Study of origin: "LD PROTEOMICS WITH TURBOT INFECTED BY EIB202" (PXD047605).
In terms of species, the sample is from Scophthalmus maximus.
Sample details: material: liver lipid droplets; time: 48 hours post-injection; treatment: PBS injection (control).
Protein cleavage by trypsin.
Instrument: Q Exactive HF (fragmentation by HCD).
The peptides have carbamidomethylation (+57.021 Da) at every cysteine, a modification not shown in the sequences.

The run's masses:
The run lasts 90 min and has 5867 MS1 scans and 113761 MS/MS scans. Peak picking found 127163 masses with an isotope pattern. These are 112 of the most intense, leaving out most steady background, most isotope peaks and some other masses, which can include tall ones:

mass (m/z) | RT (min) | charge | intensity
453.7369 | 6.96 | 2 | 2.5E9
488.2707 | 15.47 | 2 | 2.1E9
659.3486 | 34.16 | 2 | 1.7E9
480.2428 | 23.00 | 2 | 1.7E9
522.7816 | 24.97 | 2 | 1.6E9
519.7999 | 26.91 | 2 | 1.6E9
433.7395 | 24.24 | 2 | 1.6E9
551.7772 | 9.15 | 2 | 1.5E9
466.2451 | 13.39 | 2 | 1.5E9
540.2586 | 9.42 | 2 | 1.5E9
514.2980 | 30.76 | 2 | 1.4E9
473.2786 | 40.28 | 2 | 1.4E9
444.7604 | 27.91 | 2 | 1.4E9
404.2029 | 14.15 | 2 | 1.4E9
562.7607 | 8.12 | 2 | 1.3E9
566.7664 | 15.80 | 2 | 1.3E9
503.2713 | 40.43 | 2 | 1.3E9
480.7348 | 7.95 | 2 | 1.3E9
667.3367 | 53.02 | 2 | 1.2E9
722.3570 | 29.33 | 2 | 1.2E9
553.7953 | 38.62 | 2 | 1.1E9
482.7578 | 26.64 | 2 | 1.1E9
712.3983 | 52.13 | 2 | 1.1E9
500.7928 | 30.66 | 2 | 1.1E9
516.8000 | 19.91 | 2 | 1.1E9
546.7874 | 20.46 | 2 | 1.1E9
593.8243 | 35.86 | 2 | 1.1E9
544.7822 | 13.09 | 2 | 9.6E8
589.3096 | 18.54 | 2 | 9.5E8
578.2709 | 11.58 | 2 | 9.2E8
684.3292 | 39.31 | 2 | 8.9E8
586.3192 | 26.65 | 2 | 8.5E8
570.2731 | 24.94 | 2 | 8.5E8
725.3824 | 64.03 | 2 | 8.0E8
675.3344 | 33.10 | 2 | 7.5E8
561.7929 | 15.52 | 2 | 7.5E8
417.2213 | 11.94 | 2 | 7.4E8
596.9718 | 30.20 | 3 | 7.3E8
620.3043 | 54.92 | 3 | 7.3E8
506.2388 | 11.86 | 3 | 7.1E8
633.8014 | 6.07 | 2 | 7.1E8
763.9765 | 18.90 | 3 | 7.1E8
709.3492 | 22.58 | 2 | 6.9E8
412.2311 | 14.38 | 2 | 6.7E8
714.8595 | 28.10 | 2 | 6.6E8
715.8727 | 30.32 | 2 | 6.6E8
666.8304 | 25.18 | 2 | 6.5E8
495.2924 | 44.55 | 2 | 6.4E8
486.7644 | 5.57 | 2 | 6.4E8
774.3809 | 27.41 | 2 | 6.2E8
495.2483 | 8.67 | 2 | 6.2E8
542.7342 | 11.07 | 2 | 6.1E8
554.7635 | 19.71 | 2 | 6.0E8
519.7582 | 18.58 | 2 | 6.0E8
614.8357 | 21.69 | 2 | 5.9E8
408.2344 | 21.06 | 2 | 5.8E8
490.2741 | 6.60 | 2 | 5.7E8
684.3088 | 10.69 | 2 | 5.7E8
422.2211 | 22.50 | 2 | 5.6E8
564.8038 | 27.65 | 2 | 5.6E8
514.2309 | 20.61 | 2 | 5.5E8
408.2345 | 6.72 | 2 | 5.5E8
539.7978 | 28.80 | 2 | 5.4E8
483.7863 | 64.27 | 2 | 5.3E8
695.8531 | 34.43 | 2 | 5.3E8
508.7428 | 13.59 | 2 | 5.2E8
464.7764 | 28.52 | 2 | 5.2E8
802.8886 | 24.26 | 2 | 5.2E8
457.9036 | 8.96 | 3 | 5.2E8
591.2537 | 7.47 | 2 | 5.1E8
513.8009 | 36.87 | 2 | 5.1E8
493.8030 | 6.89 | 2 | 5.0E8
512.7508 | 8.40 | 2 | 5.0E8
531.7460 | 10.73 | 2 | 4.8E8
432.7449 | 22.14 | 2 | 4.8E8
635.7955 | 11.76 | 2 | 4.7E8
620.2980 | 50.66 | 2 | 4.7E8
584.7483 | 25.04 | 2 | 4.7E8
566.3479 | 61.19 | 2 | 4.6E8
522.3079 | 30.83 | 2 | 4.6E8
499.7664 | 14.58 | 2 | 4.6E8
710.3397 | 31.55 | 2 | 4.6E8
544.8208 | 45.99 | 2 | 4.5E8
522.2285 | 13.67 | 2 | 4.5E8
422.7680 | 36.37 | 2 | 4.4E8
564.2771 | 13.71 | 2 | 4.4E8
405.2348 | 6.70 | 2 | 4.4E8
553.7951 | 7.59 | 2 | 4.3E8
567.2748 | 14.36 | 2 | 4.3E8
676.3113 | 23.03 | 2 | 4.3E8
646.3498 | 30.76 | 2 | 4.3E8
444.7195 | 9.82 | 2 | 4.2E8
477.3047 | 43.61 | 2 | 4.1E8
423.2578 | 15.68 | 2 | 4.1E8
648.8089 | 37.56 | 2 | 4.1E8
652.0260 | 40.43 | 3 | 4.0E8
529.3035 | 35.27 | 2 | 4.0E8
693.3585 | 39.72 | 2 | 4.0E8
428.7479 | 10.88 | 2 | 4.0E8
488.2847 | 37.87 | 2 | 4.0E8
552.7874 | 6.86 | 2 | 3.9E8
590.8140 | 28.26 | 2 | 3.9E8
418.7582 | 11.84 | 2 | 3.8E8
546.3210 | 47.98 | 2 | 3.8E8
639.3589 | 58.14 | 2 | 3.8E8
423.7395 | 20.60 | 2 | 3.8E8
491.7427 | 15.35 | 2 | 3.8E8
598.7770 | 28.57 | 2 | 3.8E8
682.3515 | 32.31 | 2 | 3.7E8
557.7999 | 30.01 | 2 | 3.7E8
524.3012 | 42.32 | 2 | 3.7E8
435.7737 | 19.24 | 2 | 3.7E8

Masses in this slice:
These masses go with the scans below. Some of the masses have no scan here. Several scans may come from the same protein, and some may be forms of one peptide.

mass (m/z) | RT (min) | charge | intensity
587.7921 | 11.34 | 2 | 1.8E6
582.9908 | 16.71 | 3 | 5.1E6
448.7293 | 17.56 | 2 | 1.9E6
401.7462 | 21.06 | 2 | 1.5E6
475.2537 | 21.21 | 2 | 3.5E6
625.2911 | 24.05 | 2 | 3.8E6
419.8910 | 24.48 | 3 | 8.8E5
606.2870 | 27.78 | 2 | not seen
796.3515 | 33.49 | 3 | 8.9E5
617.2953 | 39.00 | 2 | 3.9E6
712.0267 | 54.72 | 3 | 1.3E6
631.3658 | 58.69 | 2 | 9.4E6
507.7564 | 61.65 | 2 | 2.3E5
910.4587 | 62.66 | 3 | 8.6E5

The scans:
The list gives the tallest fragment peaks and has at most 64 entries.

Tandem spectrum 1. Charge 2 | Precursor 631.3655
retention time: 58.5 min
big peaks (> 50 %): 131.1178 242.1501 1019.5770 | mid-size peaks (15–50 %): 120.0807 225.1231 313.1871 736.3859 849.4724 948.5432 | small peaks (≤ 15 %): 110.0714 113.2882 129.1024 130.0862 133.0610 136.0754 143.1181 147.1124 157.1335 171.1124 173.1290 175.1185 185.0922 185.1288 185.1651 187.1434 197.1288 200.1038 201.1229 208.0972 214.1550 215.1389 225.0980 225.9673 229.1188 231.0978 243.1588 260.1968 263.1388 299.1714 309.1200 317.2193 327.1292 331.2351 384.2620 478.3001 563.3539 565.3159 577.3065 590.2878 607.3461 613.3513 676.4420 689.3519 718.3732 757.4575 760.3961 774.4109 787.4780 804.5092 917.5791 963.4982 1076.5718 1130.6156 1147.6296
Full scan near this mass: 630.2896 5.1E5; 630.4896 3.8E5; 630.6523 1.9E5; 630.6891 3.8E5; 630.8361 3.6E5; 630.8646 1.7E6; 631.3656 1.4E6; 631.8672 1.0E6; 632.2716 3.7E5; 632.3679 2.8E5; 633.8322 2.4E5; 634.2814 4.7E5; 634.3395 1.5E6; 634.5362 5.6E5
Peptide matches:
1) ETNLQLFVGLK [0.90]
Explained peaks: 120.0807 imm F; 129.1024 y1-H2O; 130.0862 y1-NH3; 147.1124 y1; 231.0978 b2; 260.1968 y2; 317.2193 y3; 327.1292 b3-H2O; 563.3539 y5; 676.4420 y6; 787.4780 y7-NH3; 804.5092 y7; 917.5791 y8
Likely interfering peptide: LQAVLEEFALK (2+), giving 242.1501 b2; 313.1871 b3; 331.2351 y3; 478.3001 y4; 607.3461 y5; 736.3859 y6; 849.4724 y7; 948.5432 y8; 1019.5770 y9; 1147.6296 y10

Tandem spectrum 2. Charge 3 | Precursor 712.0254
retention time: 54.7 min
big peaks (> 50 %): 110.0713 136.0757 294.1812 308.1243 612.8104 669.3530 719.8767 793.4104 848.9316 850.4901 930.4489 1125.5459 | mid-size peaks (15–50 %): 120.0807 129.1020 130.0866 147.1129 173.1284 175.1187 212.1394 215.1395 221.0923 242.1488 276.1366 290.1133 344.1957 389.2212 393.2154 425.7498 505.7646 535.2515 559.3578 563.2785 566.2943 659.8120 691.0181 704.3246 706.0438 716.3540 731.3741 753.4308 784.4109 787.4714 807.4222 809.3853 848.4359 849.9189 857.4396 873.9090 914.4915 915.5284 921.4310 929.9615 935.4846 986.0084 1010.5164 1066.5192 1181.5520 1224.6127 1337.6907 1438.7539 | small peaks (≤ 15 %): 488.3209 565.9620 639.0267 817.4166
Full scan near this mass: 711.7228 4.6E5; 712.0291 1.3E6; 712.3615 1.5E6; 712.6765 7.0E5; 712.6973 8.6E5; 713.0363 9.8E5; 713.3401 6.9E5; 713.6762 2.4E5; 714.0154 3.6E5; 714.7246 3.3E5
Peptide matches:
1) YGSLQFTLVDCPGHASLIR [0.90]
Explained peaks: 110.0713 imm H; 120.0807 imm F; 136.0757 imm Y; 175.1187 y1; 215.1395 internal TL; 221.0923 b2; 242.1488 internal LQ; 290.1133 b3-H2O; 308.1243 b3; 425.7498 y8++; 488.3209 y4; 505.7646 y9++; 559.3578 y5; 563.2785 y10++; 612.8104 y11++; 669.3530 y12++; 719.8767 y13++; 753.4308 y7; 784.4109 y14-H2O++; 793.4104 y14++; 848.4359 y15-H2O++; 848.9316 y15-NH3++; 850.4901 y8; 857.4396 y15++; 986.0084 y18++; 1010.5164 y9; 1125.5459 y10; 1224.6127 y11; 1337.6907 y12; 1438.7539 y13
Likely interfering peptide: M[Oxidation]KLEADLHNMQGLVEDFK (3+), giving 147.1129 y1; 276.1366 b2; 294.1812 y2; 389.2212 b3; 704.3246 b6; 807.4222 y7; 817.4166 b7; 935.4846 y8; 1066.5192 y9

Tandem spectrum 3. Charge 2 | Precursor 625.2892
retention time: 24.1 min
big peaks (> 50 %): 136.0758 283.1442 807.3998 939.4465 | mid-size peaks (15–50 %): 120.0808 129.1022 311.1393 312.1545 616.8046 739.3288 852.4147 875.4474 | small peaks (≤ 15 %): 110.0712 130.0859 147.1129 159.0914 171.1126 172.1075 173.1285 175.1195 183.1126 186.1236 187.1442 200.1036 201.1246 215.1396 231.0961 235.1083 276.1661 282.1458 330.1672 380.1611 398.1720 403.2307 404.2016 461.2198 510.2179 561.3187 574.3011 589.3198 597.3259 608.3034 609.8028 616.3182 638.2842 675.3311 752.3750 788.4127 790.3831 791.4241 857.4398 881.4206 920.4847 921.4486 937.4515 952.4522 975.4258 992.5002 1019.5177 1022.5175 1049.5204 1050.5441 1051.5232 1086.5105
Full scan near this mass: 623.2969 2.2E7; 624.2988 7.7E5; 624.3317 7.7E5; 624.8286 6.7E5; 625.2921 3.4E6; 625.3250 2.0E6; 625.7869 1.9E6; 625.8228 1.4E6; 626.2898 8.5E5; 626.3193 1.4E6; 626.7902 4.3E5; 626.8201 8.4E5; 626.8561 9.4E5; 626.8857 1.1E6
Peptide matches:
1) YFSLTQM[Oxidation]TDK [0.99]
Explained peaks: 120.0808 imm F; 129.1022 y1-H2O; 130.0859 y1-NH3; 136.0758 imm Y; 147.1129 y1; 173.1285 internal SL-CO; 183.1126 internal SL-H2O; 187.1442 internal LT-CO; 201.1246 internal SL; 215.1396 internal LT; 235.1083 internal FS; 283.1442 a2; 311.1393 b2; 380.1611 b3-H2O; 398.1720 b3; 461.2198 y8-H2O++; 510.2179 y4; 638.2842 y5; 675.3311 y6-CH4SO; 739.3288 y6; 788.4127 y7-CH4SO; 852.4147 y7; 875.4474 y8-CH4SO; 939.4465 y8; 1022.5175 y9-CH4SO; 1086.5105 y9

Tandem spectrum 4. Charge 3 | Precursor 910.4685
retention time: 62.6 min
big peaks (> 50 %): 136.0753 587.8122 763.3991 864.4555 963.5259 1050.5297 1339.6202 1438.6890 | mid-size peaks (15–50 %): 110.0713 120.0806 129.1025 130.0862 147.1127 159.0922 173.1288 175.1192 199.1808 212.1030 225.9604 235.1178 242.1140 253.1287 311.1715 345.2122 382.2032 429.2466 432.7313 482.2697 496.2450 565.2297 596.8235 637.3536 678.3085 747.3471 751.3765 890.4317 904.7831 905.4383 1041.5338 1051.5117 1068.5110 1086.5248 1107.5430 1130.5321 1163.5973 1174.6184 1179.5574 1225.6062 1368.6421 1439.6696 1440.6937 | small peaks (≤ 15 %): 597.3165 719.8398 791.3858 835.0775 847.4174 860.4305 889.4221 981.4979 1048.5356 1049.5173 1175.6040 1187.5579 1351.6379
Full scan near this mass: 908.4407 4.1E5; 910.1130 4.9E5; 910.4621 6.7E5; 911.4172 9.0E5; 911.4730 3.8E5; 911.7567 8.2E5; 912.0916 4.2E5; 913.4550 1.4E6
Peptide matches:
1) LGHSEVQLVQTVVDGVNYLIECEK [0.90]
Explained peaks: 110.0713 imm H; 129.1025 y1-H2O; 130.0862 y1-NH3; 136.0753 imm Y; 147.1127 y1; 432.7313 b8++; 482.2697 b9++; 565.2297 y4; 587.8122 b11-H2O++; 596.8235 b11++; 637.3536 b12-H2O++; 678.3085 y5; 719.8398 y12++; 751.3765 b7; 791.3858 y6; 847.4174 b8-NH3; 864.4555 b8; 904.7831 precursor-NH3+++; 963.5259 b9; 981.4979 y17-NH3++; 1068.5110 y8; 1174.6184 b11-H2O; 1175.6040 b11-NH3; 1339.6202 y11; 1438.6890 y12

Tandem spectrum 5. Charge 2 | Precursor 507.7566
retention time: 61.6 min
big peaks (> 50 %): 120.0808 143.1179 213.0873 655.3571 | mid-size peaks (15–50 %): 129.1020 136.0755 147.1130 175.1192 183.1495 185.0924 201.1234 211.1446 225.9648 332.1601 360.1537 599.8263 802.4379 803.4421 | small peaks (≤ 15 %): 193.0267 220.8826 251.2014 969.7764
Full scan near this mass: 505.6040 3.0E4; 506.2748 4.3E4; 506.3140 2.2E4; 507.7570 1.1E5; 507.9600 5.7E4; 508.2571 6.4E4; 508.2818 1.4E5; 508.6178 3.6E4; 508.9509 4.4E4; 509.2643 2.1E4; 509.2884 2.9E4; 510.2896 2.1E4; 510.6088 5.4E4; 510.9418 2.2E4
Peptide matches: none found

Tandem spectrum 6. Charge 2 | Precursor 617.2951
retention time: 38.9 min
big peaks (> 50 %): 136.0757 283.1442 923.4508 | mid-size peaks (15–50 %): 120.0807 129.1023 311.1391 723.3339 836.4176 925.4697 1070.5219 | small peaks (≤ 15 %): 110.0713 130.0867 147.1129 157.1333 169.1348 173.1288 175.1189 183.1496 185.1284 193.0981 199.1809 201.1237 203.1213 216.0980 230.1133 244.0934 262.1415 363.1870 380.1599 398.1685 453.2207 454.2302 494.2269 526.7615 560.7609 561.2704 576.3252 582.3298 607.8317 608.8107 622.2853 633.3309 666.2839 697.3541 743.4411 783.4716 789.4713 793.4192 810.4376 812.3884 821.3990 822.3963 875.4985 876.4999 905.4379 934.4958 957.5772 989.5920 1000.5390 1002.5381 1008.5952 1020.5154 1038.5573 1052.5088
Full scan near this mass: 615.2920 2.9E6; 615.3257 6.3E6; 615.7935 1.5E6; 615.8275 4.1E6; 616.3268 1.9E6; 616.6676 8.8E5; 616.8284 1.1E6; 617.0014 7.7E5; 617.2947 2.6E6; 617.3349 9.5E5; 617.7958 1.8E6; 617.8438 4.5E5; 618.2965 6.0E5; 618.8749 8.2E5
Relative to scan 3, the neutral mass is about 15.99 Da lighter. Recurring here: scan 3's b2, b3 and y1. Shifted by that mass: that scan's y4 to 494.2269, y5 to 622.2853, y6 to 723.3339, y7 to 836.4176, y8 to 923.4508.
Peptide matches:
1) YFSLTQMTDK [0.99]
Explained peaks: 120.0807 imm F; 129.1023 y1-H2O; 130.0867 y1-NH3; 136.0757 imm Y; 147.1129 y1; 173.1288 internal SL-CO; 201.1237 internal SL; 230.1133 internal TQ; 262.1415 y2; 283.1442 a2; 311.1391 b2; 363.1870 y3; 380.1599 b3-H2O; 398.1685 b3; 453.2207 y8-H2O++; 494.2269 y4; 526.7615 y9-H2O++; 622.2853 y5; 723.3339 y6; 836.4176 y7; 905.4379 y8-H2O; 923.4508 y8; 1052.5088 y9-H2O; 1070.5219 y9

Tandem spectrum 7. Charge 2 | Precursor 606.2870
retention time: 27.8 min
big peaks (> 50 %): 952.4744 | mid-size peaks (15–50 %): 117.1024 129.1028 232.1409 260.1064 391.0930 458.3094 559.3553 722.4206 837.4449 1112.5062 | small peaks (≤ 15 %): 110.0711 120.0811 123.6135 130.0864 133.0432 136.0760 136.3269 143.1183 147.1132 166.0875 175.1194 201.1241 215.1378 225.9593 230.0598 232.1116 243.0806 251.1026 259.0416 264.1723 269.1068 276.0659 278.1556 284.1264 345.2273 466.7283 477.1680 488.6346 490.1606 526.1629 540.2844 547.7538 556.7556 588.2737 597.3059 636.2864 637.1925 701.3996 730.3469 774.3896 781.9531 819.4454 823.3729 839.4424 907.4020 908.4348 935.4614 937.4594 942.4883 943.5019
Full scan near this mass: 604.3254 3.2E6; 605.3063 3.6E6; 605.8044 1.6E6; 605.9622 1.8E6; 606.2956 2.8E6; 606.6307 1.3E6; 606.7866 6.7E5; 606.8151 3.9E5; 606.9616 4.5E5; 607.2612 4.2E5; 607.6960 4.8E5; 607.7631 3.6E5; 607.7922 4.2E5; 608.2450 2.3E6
Peptide matches:
1) VCDDYTLIGR [0.90]
Explained peaks: 133.0432 imm C(cam); 136.0760 imm Y; 175.1194 y1; 215.1378 internal TL; 232.1116 a2; 232.1409 y2; 260.1064 b2; 276.0659 internal CD; 345.2273 y3; 391.0930 internal CDD; 458.3094 y4; 490.1606 b4; 547.7538 y9-H2O++; 556.7556 y9++; 559.3553 y5; 722.4206 y6; 837.4449 y7; 952.4744 y8; 1112.5062 y9

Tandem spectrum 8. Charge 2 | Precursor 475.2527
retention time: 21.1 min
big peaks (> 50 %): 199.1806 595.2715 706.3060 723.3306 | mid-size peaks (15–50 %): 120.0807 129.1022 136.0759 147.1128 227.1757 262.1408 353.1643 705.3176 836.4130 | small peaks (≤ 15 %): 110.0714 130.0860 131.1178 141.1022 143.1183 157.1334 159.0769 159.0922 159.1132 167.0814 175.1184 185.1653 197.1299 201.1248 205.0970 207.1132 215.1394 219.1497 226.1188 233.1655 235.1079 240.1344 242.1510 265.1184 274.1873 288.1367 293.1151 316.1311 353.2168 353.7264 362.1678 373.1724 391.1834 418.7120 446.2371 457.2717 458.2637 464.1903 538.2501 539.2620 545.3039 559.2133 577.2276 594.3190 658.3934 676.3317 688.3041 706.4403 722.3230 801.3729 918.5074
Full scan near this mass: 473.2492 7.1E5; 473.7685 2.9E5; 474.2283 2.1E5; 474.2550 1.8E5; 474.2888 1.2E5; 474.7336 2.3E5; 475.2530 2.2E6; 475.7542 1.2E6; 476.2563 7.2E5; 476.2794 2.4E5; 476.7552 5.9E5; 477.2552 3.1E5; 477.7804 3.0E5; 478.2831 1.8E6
Peptide matches:
1) LLQGFEDK [0.99]
Explained peaks: 120.0807 imm F; 129.1022 y1-H2O; 130.0860 y1-NH3; 147.1128 y1; 199.1806 a2; 205.0970 internal GF; 227.1757 b2; 242.1510 internal LQ; 262.1408 y2; 353.1643 y6-H2O++; 362.1678 y6++; 373.1724 y3-H2O; 391.1834 y3; 418.7120 y7++; 446.2371 internal LQGF; 538.2501 y4; 595.2715 y5; 705.3176 y6-H2O; 706.3060 y6-NH3; 723.3306 y6; 836.4130 y7

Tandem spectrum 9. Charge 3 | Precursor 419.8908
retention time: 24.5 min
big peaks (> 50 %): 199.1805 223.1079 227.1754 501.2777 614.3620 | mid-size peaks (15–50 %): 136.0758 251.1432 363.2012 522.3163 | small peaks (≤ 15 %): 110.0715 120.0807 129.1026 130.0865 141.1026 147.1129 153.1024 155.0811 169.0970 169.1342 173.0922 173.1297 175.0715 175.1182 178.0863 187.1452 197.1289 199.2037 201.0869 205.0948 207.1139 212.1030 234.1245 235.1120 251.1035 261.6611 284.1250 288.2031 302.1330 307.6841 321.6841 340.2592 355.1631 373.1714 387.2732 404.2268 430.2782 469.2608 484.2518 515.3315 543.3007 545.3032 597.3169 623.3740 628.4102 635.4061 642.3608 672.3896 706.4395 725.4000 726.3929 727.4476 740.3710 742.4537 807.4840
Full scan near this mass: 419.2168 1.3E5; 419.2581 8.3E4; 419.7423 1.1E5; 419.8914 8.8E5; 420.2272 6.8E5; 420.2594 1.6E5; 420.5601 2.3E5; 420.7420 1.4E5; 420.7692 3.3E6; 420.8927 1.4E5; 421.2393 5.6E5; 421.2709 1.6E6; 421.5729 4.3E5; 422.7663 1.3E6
Peptide matches:
1) SYAETALPHLR [0.99]
Explained peaks: 110.0715 imm H; 136.0758 imm Y; 175.1182 y1; 223.1079 a2; 251.1035 b2; 261.6611 y4++; 284.1250 internal AET-H2O; 288.2031 y2; 302.1330 internal AET; 373.1714 internal AETA; 522.3163 y4; 635.4061 y5; 706.4395 y6; 807.4840 y7

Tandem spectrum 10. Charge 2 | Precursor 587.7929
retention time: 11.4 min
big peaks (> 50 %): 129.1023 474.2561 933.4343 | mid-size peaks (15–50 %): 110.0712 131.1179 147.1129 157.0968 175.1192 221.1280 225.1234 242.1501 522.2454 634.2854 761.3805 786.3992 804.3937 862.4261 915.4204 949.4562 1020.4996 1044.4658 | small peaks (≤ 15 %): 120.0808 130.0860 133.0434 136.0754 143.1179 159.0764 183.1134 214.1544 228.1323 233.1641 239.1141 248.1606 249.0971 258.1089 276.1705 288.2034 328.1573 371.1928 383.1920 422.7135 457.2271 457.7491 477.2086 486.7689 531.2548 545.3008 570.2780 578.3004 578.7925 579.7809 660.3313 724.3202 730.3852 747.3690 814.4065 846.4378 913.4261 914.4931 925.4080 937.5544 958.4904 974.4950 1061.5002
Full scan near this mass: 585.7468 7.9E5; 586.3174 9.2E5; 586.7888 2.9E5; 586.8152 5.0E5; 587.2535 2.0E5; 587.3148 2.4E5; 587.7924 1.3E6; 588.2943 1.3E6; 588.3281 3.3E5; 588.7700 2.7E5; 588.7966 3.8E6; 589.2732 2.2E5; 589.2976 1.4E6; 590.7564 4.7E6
Peptide matches:
1) IQEGLCPETK [0.99]
Explained peaks: 129.1023 y1-H2O; 130.0860 y1-NH3; 133.0434 imm C(cam); 147.1129 y1; 214.1544 a2; 225.1234 b2-NH3; 242.1501 b2; 248.1606 y2; 258.1089 internal QE; 371.1928 b3; 457.2271 y4-NH3; 474.2561 y4; 522.2454 y9-H2O++; 531.2548 y9++; 578.7925 precursor-H2O++; 634.2854 y5; 747.3690 y6; 804.3937 y7; 915.4204 y8-H2O; 933.4343 y8; 1044.4658 y9-NH3; 1061.5002 y9

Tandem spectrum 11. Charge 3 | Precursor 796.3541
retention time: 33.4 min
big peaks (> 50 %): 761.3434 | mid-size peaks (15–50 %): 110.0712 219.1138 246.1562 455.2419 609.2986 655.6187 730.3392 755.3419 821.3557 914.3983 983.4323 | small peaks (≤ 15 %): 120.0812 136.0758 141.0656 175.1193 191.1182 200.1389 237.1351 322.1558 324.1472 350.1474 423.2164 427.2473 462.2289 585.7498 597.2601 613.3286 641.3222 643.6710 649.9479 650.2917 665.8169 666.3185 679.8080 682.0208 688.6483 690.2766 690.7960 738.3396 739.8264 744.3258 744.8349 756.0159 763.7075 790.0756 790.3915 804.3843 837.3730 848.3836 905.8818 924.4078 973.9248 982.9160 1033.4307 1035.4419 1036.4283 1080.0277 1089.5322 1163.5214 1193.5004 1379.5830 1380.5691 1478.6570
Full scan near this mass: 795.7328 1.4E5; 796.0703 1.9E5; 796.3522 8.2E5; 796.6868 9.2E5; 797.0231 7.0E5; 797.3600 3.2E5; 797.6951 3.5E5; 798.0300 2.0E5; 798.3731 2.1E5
Peptide matches: unidentified

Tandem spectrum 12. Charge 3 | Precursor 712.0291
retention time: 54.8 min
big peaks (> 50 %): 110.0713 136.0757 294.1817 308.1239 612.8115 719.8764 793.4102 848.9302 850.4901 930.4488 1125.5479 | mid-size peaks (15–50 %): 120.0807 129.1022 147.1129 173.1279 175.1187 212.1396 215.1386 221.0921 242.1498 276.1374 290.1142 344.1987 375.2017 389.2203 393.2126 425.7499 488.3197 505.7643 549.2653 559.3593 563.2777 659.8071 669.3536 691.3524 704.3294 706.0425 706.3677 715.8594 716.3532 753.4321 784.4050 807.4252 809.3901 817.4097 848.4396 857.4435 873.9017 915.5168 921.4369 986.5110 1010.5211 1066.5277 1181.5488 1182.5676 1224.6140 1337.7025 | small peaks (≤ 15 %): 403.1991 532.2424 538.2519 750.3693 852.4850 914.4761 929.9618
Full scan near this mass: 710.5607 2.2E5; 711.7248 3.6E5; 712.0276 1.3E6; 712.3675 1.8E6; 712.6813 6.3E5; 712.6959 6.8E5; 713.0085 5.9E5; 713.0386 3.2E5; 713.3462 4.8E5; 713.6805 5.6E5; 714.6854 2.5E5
Same precursor as scan 2 and at about the same time. Shared peaks include that scan's y10++, y11, y11++, y12, y12++, y13++, y14++ and y15++.
Peptide matches:
1) YGSLQFTLVDCPGHASLIR [0.99]
Explained peaks: 110.0713 imm H; 120.0807 imm F; 136.0757 imm Y; 175.1187 y1; 215.1386 internal TL; 221.0921 b2; 242.1498 internal LQ; 290.1142 b3-H2O; 308.1239 b3; 403.1991 b4-H2O; 425.7499 y8++; 488.3197 y4; 505.7643 y9++; 532.2424 b5-NH3; 549.2653 b5; 559.3593 y5; 563.2777 y10++; 612.8115 y11++; 669.3536 y12++; 719.8764 y13++; 753.4321 y7; 784.4050 y14-H2O++; 793.4102 y14++; 848.4396 y15-H2O++; 848.9302 y15-NH3++; 850.4901 y8; 857.4435 y15++; 1010.5211 y9; 1125.5479 y10; 1224.6140 y11; 1337.7025 y12
Likely interfering peptide: M[Oxidation]KLEADLHNMQGLVEDFK (3+), giving 147.1129 y1; 276.1374 b2; 294.1817 y2; 389.2203 b3; 538.2519 y4; 704.3294 b6; 807.4252 y7; 817.4097 b7; 1066.5277 y9

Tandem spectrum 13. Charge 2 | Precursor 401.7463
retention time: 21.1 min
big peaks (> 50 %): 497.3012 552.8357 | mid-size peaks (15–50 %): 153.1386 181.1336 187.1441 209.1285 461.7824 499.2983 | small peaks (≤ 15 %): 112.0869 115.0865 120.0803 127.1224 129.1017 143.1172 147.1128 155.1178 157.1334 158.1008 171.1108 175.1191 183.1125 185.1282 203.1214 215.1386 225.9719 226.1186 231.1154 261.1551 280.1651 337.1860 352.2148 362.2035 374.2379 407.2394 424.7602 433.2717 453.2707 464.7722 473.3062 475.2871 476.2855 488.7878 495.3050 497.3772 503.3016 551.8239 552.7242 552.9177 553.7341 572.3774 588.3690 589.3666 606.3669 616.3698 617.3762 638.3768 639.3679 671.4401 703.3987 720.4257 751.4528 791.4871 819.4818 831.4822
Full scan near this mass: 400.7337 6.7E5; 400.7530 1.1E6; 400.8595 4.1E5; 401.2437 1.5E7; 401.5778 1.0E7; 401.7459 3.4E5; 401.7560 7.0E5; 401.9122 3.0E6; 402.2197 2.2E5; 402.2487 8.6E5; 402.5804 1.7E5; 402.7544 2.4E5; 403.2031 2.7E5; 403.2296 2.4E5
Peptide matches:
1) MVVVLNK [0.90]
Explained peaks: 129.1017 y1-H2O; 147.1128 y1; 203.1214 a2; 231.1154 b2; 261.1551 y2; 374.2379 y3; 473.3062 y4; 572.3774 y5; 671.4401 y6

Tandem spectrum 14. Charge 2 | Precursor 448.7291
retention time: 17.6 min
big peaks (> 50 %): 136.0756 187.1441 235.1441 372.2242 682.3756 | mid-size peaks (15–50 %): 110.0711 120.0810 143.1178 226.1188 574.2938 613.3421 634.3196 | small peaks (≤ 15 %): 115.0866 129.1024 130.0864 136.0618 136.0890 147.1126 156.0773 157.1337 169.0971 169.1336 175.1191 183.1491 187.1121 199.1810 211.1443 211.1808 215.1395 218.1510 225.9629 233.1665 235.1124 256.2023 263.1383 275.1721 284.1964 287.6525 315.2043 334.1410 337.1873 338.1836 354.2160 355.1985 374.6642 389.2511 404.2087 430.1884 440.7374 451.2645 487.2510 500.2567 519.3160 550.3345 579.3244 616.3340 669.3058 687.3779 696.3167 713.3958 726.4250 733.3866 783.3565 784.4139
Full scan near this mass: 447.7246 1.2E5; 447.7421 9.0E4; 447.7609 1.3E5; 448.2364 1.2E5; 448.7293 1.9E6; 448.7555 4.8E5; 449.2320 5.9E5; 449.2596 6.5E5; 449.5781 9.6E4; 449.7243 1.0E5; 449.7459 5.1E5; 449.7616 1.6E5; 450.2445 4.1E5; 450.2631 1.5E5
Peptide matches:
1) YVFDPQK [0.99]
Explained peaks: 120.0810 imm F; 129.1024 y1-H2O; 130.0864 y1-NH3; 136.0756 imm Y; 147.1126 y1; 226.1188 internal PQ; 235.1441 a2; 263.1383 b2; 275.1721 y2; 354.2160 y3-H2O; 355.1985 y3-NH3; 372.2242 y3; 487.2510 y4; 634.3196 y5; 733.3866 y6

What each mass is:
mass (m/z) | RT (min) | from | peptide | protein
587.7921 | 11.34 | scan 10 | IQEGLCPETK | Selenocysteine-specific elongation factor (A0A2U9BGH1)
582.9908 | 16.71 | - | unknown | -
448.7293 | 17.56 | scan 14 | YVFDPQK | Selenocysteine-specific elongation factor (A0A2U9BGH1)
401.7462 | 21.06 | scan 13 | MVVVLNK | Selenocysteine-specific elongation factor (A0A2U9BGH1)
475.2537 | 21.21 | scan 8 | LLQGFEDK | Selenocysteine-specific elongation factor (A0A2U9BGH1)
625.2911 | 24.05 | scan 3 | YFSLTQM[Oxidation]TDK | Creatine kinase U-type, mitochondrial (A0A2U9BV69)
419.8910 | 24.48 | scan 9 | SYAETALPHLR | Selenocysteine-specific elongation factor (A0A2U9BGH1)
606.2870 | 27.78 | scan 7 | VCDDYTLIGR | Selenocysteine-specific elongation factor (A0A2U9BGH1)
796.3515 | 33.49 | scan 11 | unknown | -
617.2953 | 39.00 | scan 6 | YFSLTQMTDK | Creatine kinase U-type, mitochondrial (A0A2U9BV69)
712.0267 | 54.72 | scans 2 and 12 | YGSLQFTLVDCPGHASLIR | a variant or close relative of Selenocysteine-specific elongation factor (A0A2U9BGH1)
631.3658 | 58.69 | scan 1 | ETNLQLFVGLK | Selenocysteine-specific elongation factor (A0A2U9BGH1)
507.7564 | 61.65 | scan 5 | unknown | -
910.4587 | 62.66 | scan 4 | LGHSEVQLVQTVVDGVNYLIECEK | Creatine kinase U-type, mitochondrial (A0A2U9BV69)

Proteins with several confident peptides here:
- Scans 1, 2, 7, 8, 9, 10, 12, 13 and 14: 8 peptides of Selenocysteine-specific elongation factor (SMAX5B_014087, A0A2U9BGH1) or of its close relatives.
- Scans 3, 4 and 6: 2 peptides of Creatine kinase U-type, mitochondrial (F2P81_006426, A0A2U9BV69). These scans cover residues 205-214 and 374-397 of its 415 residues.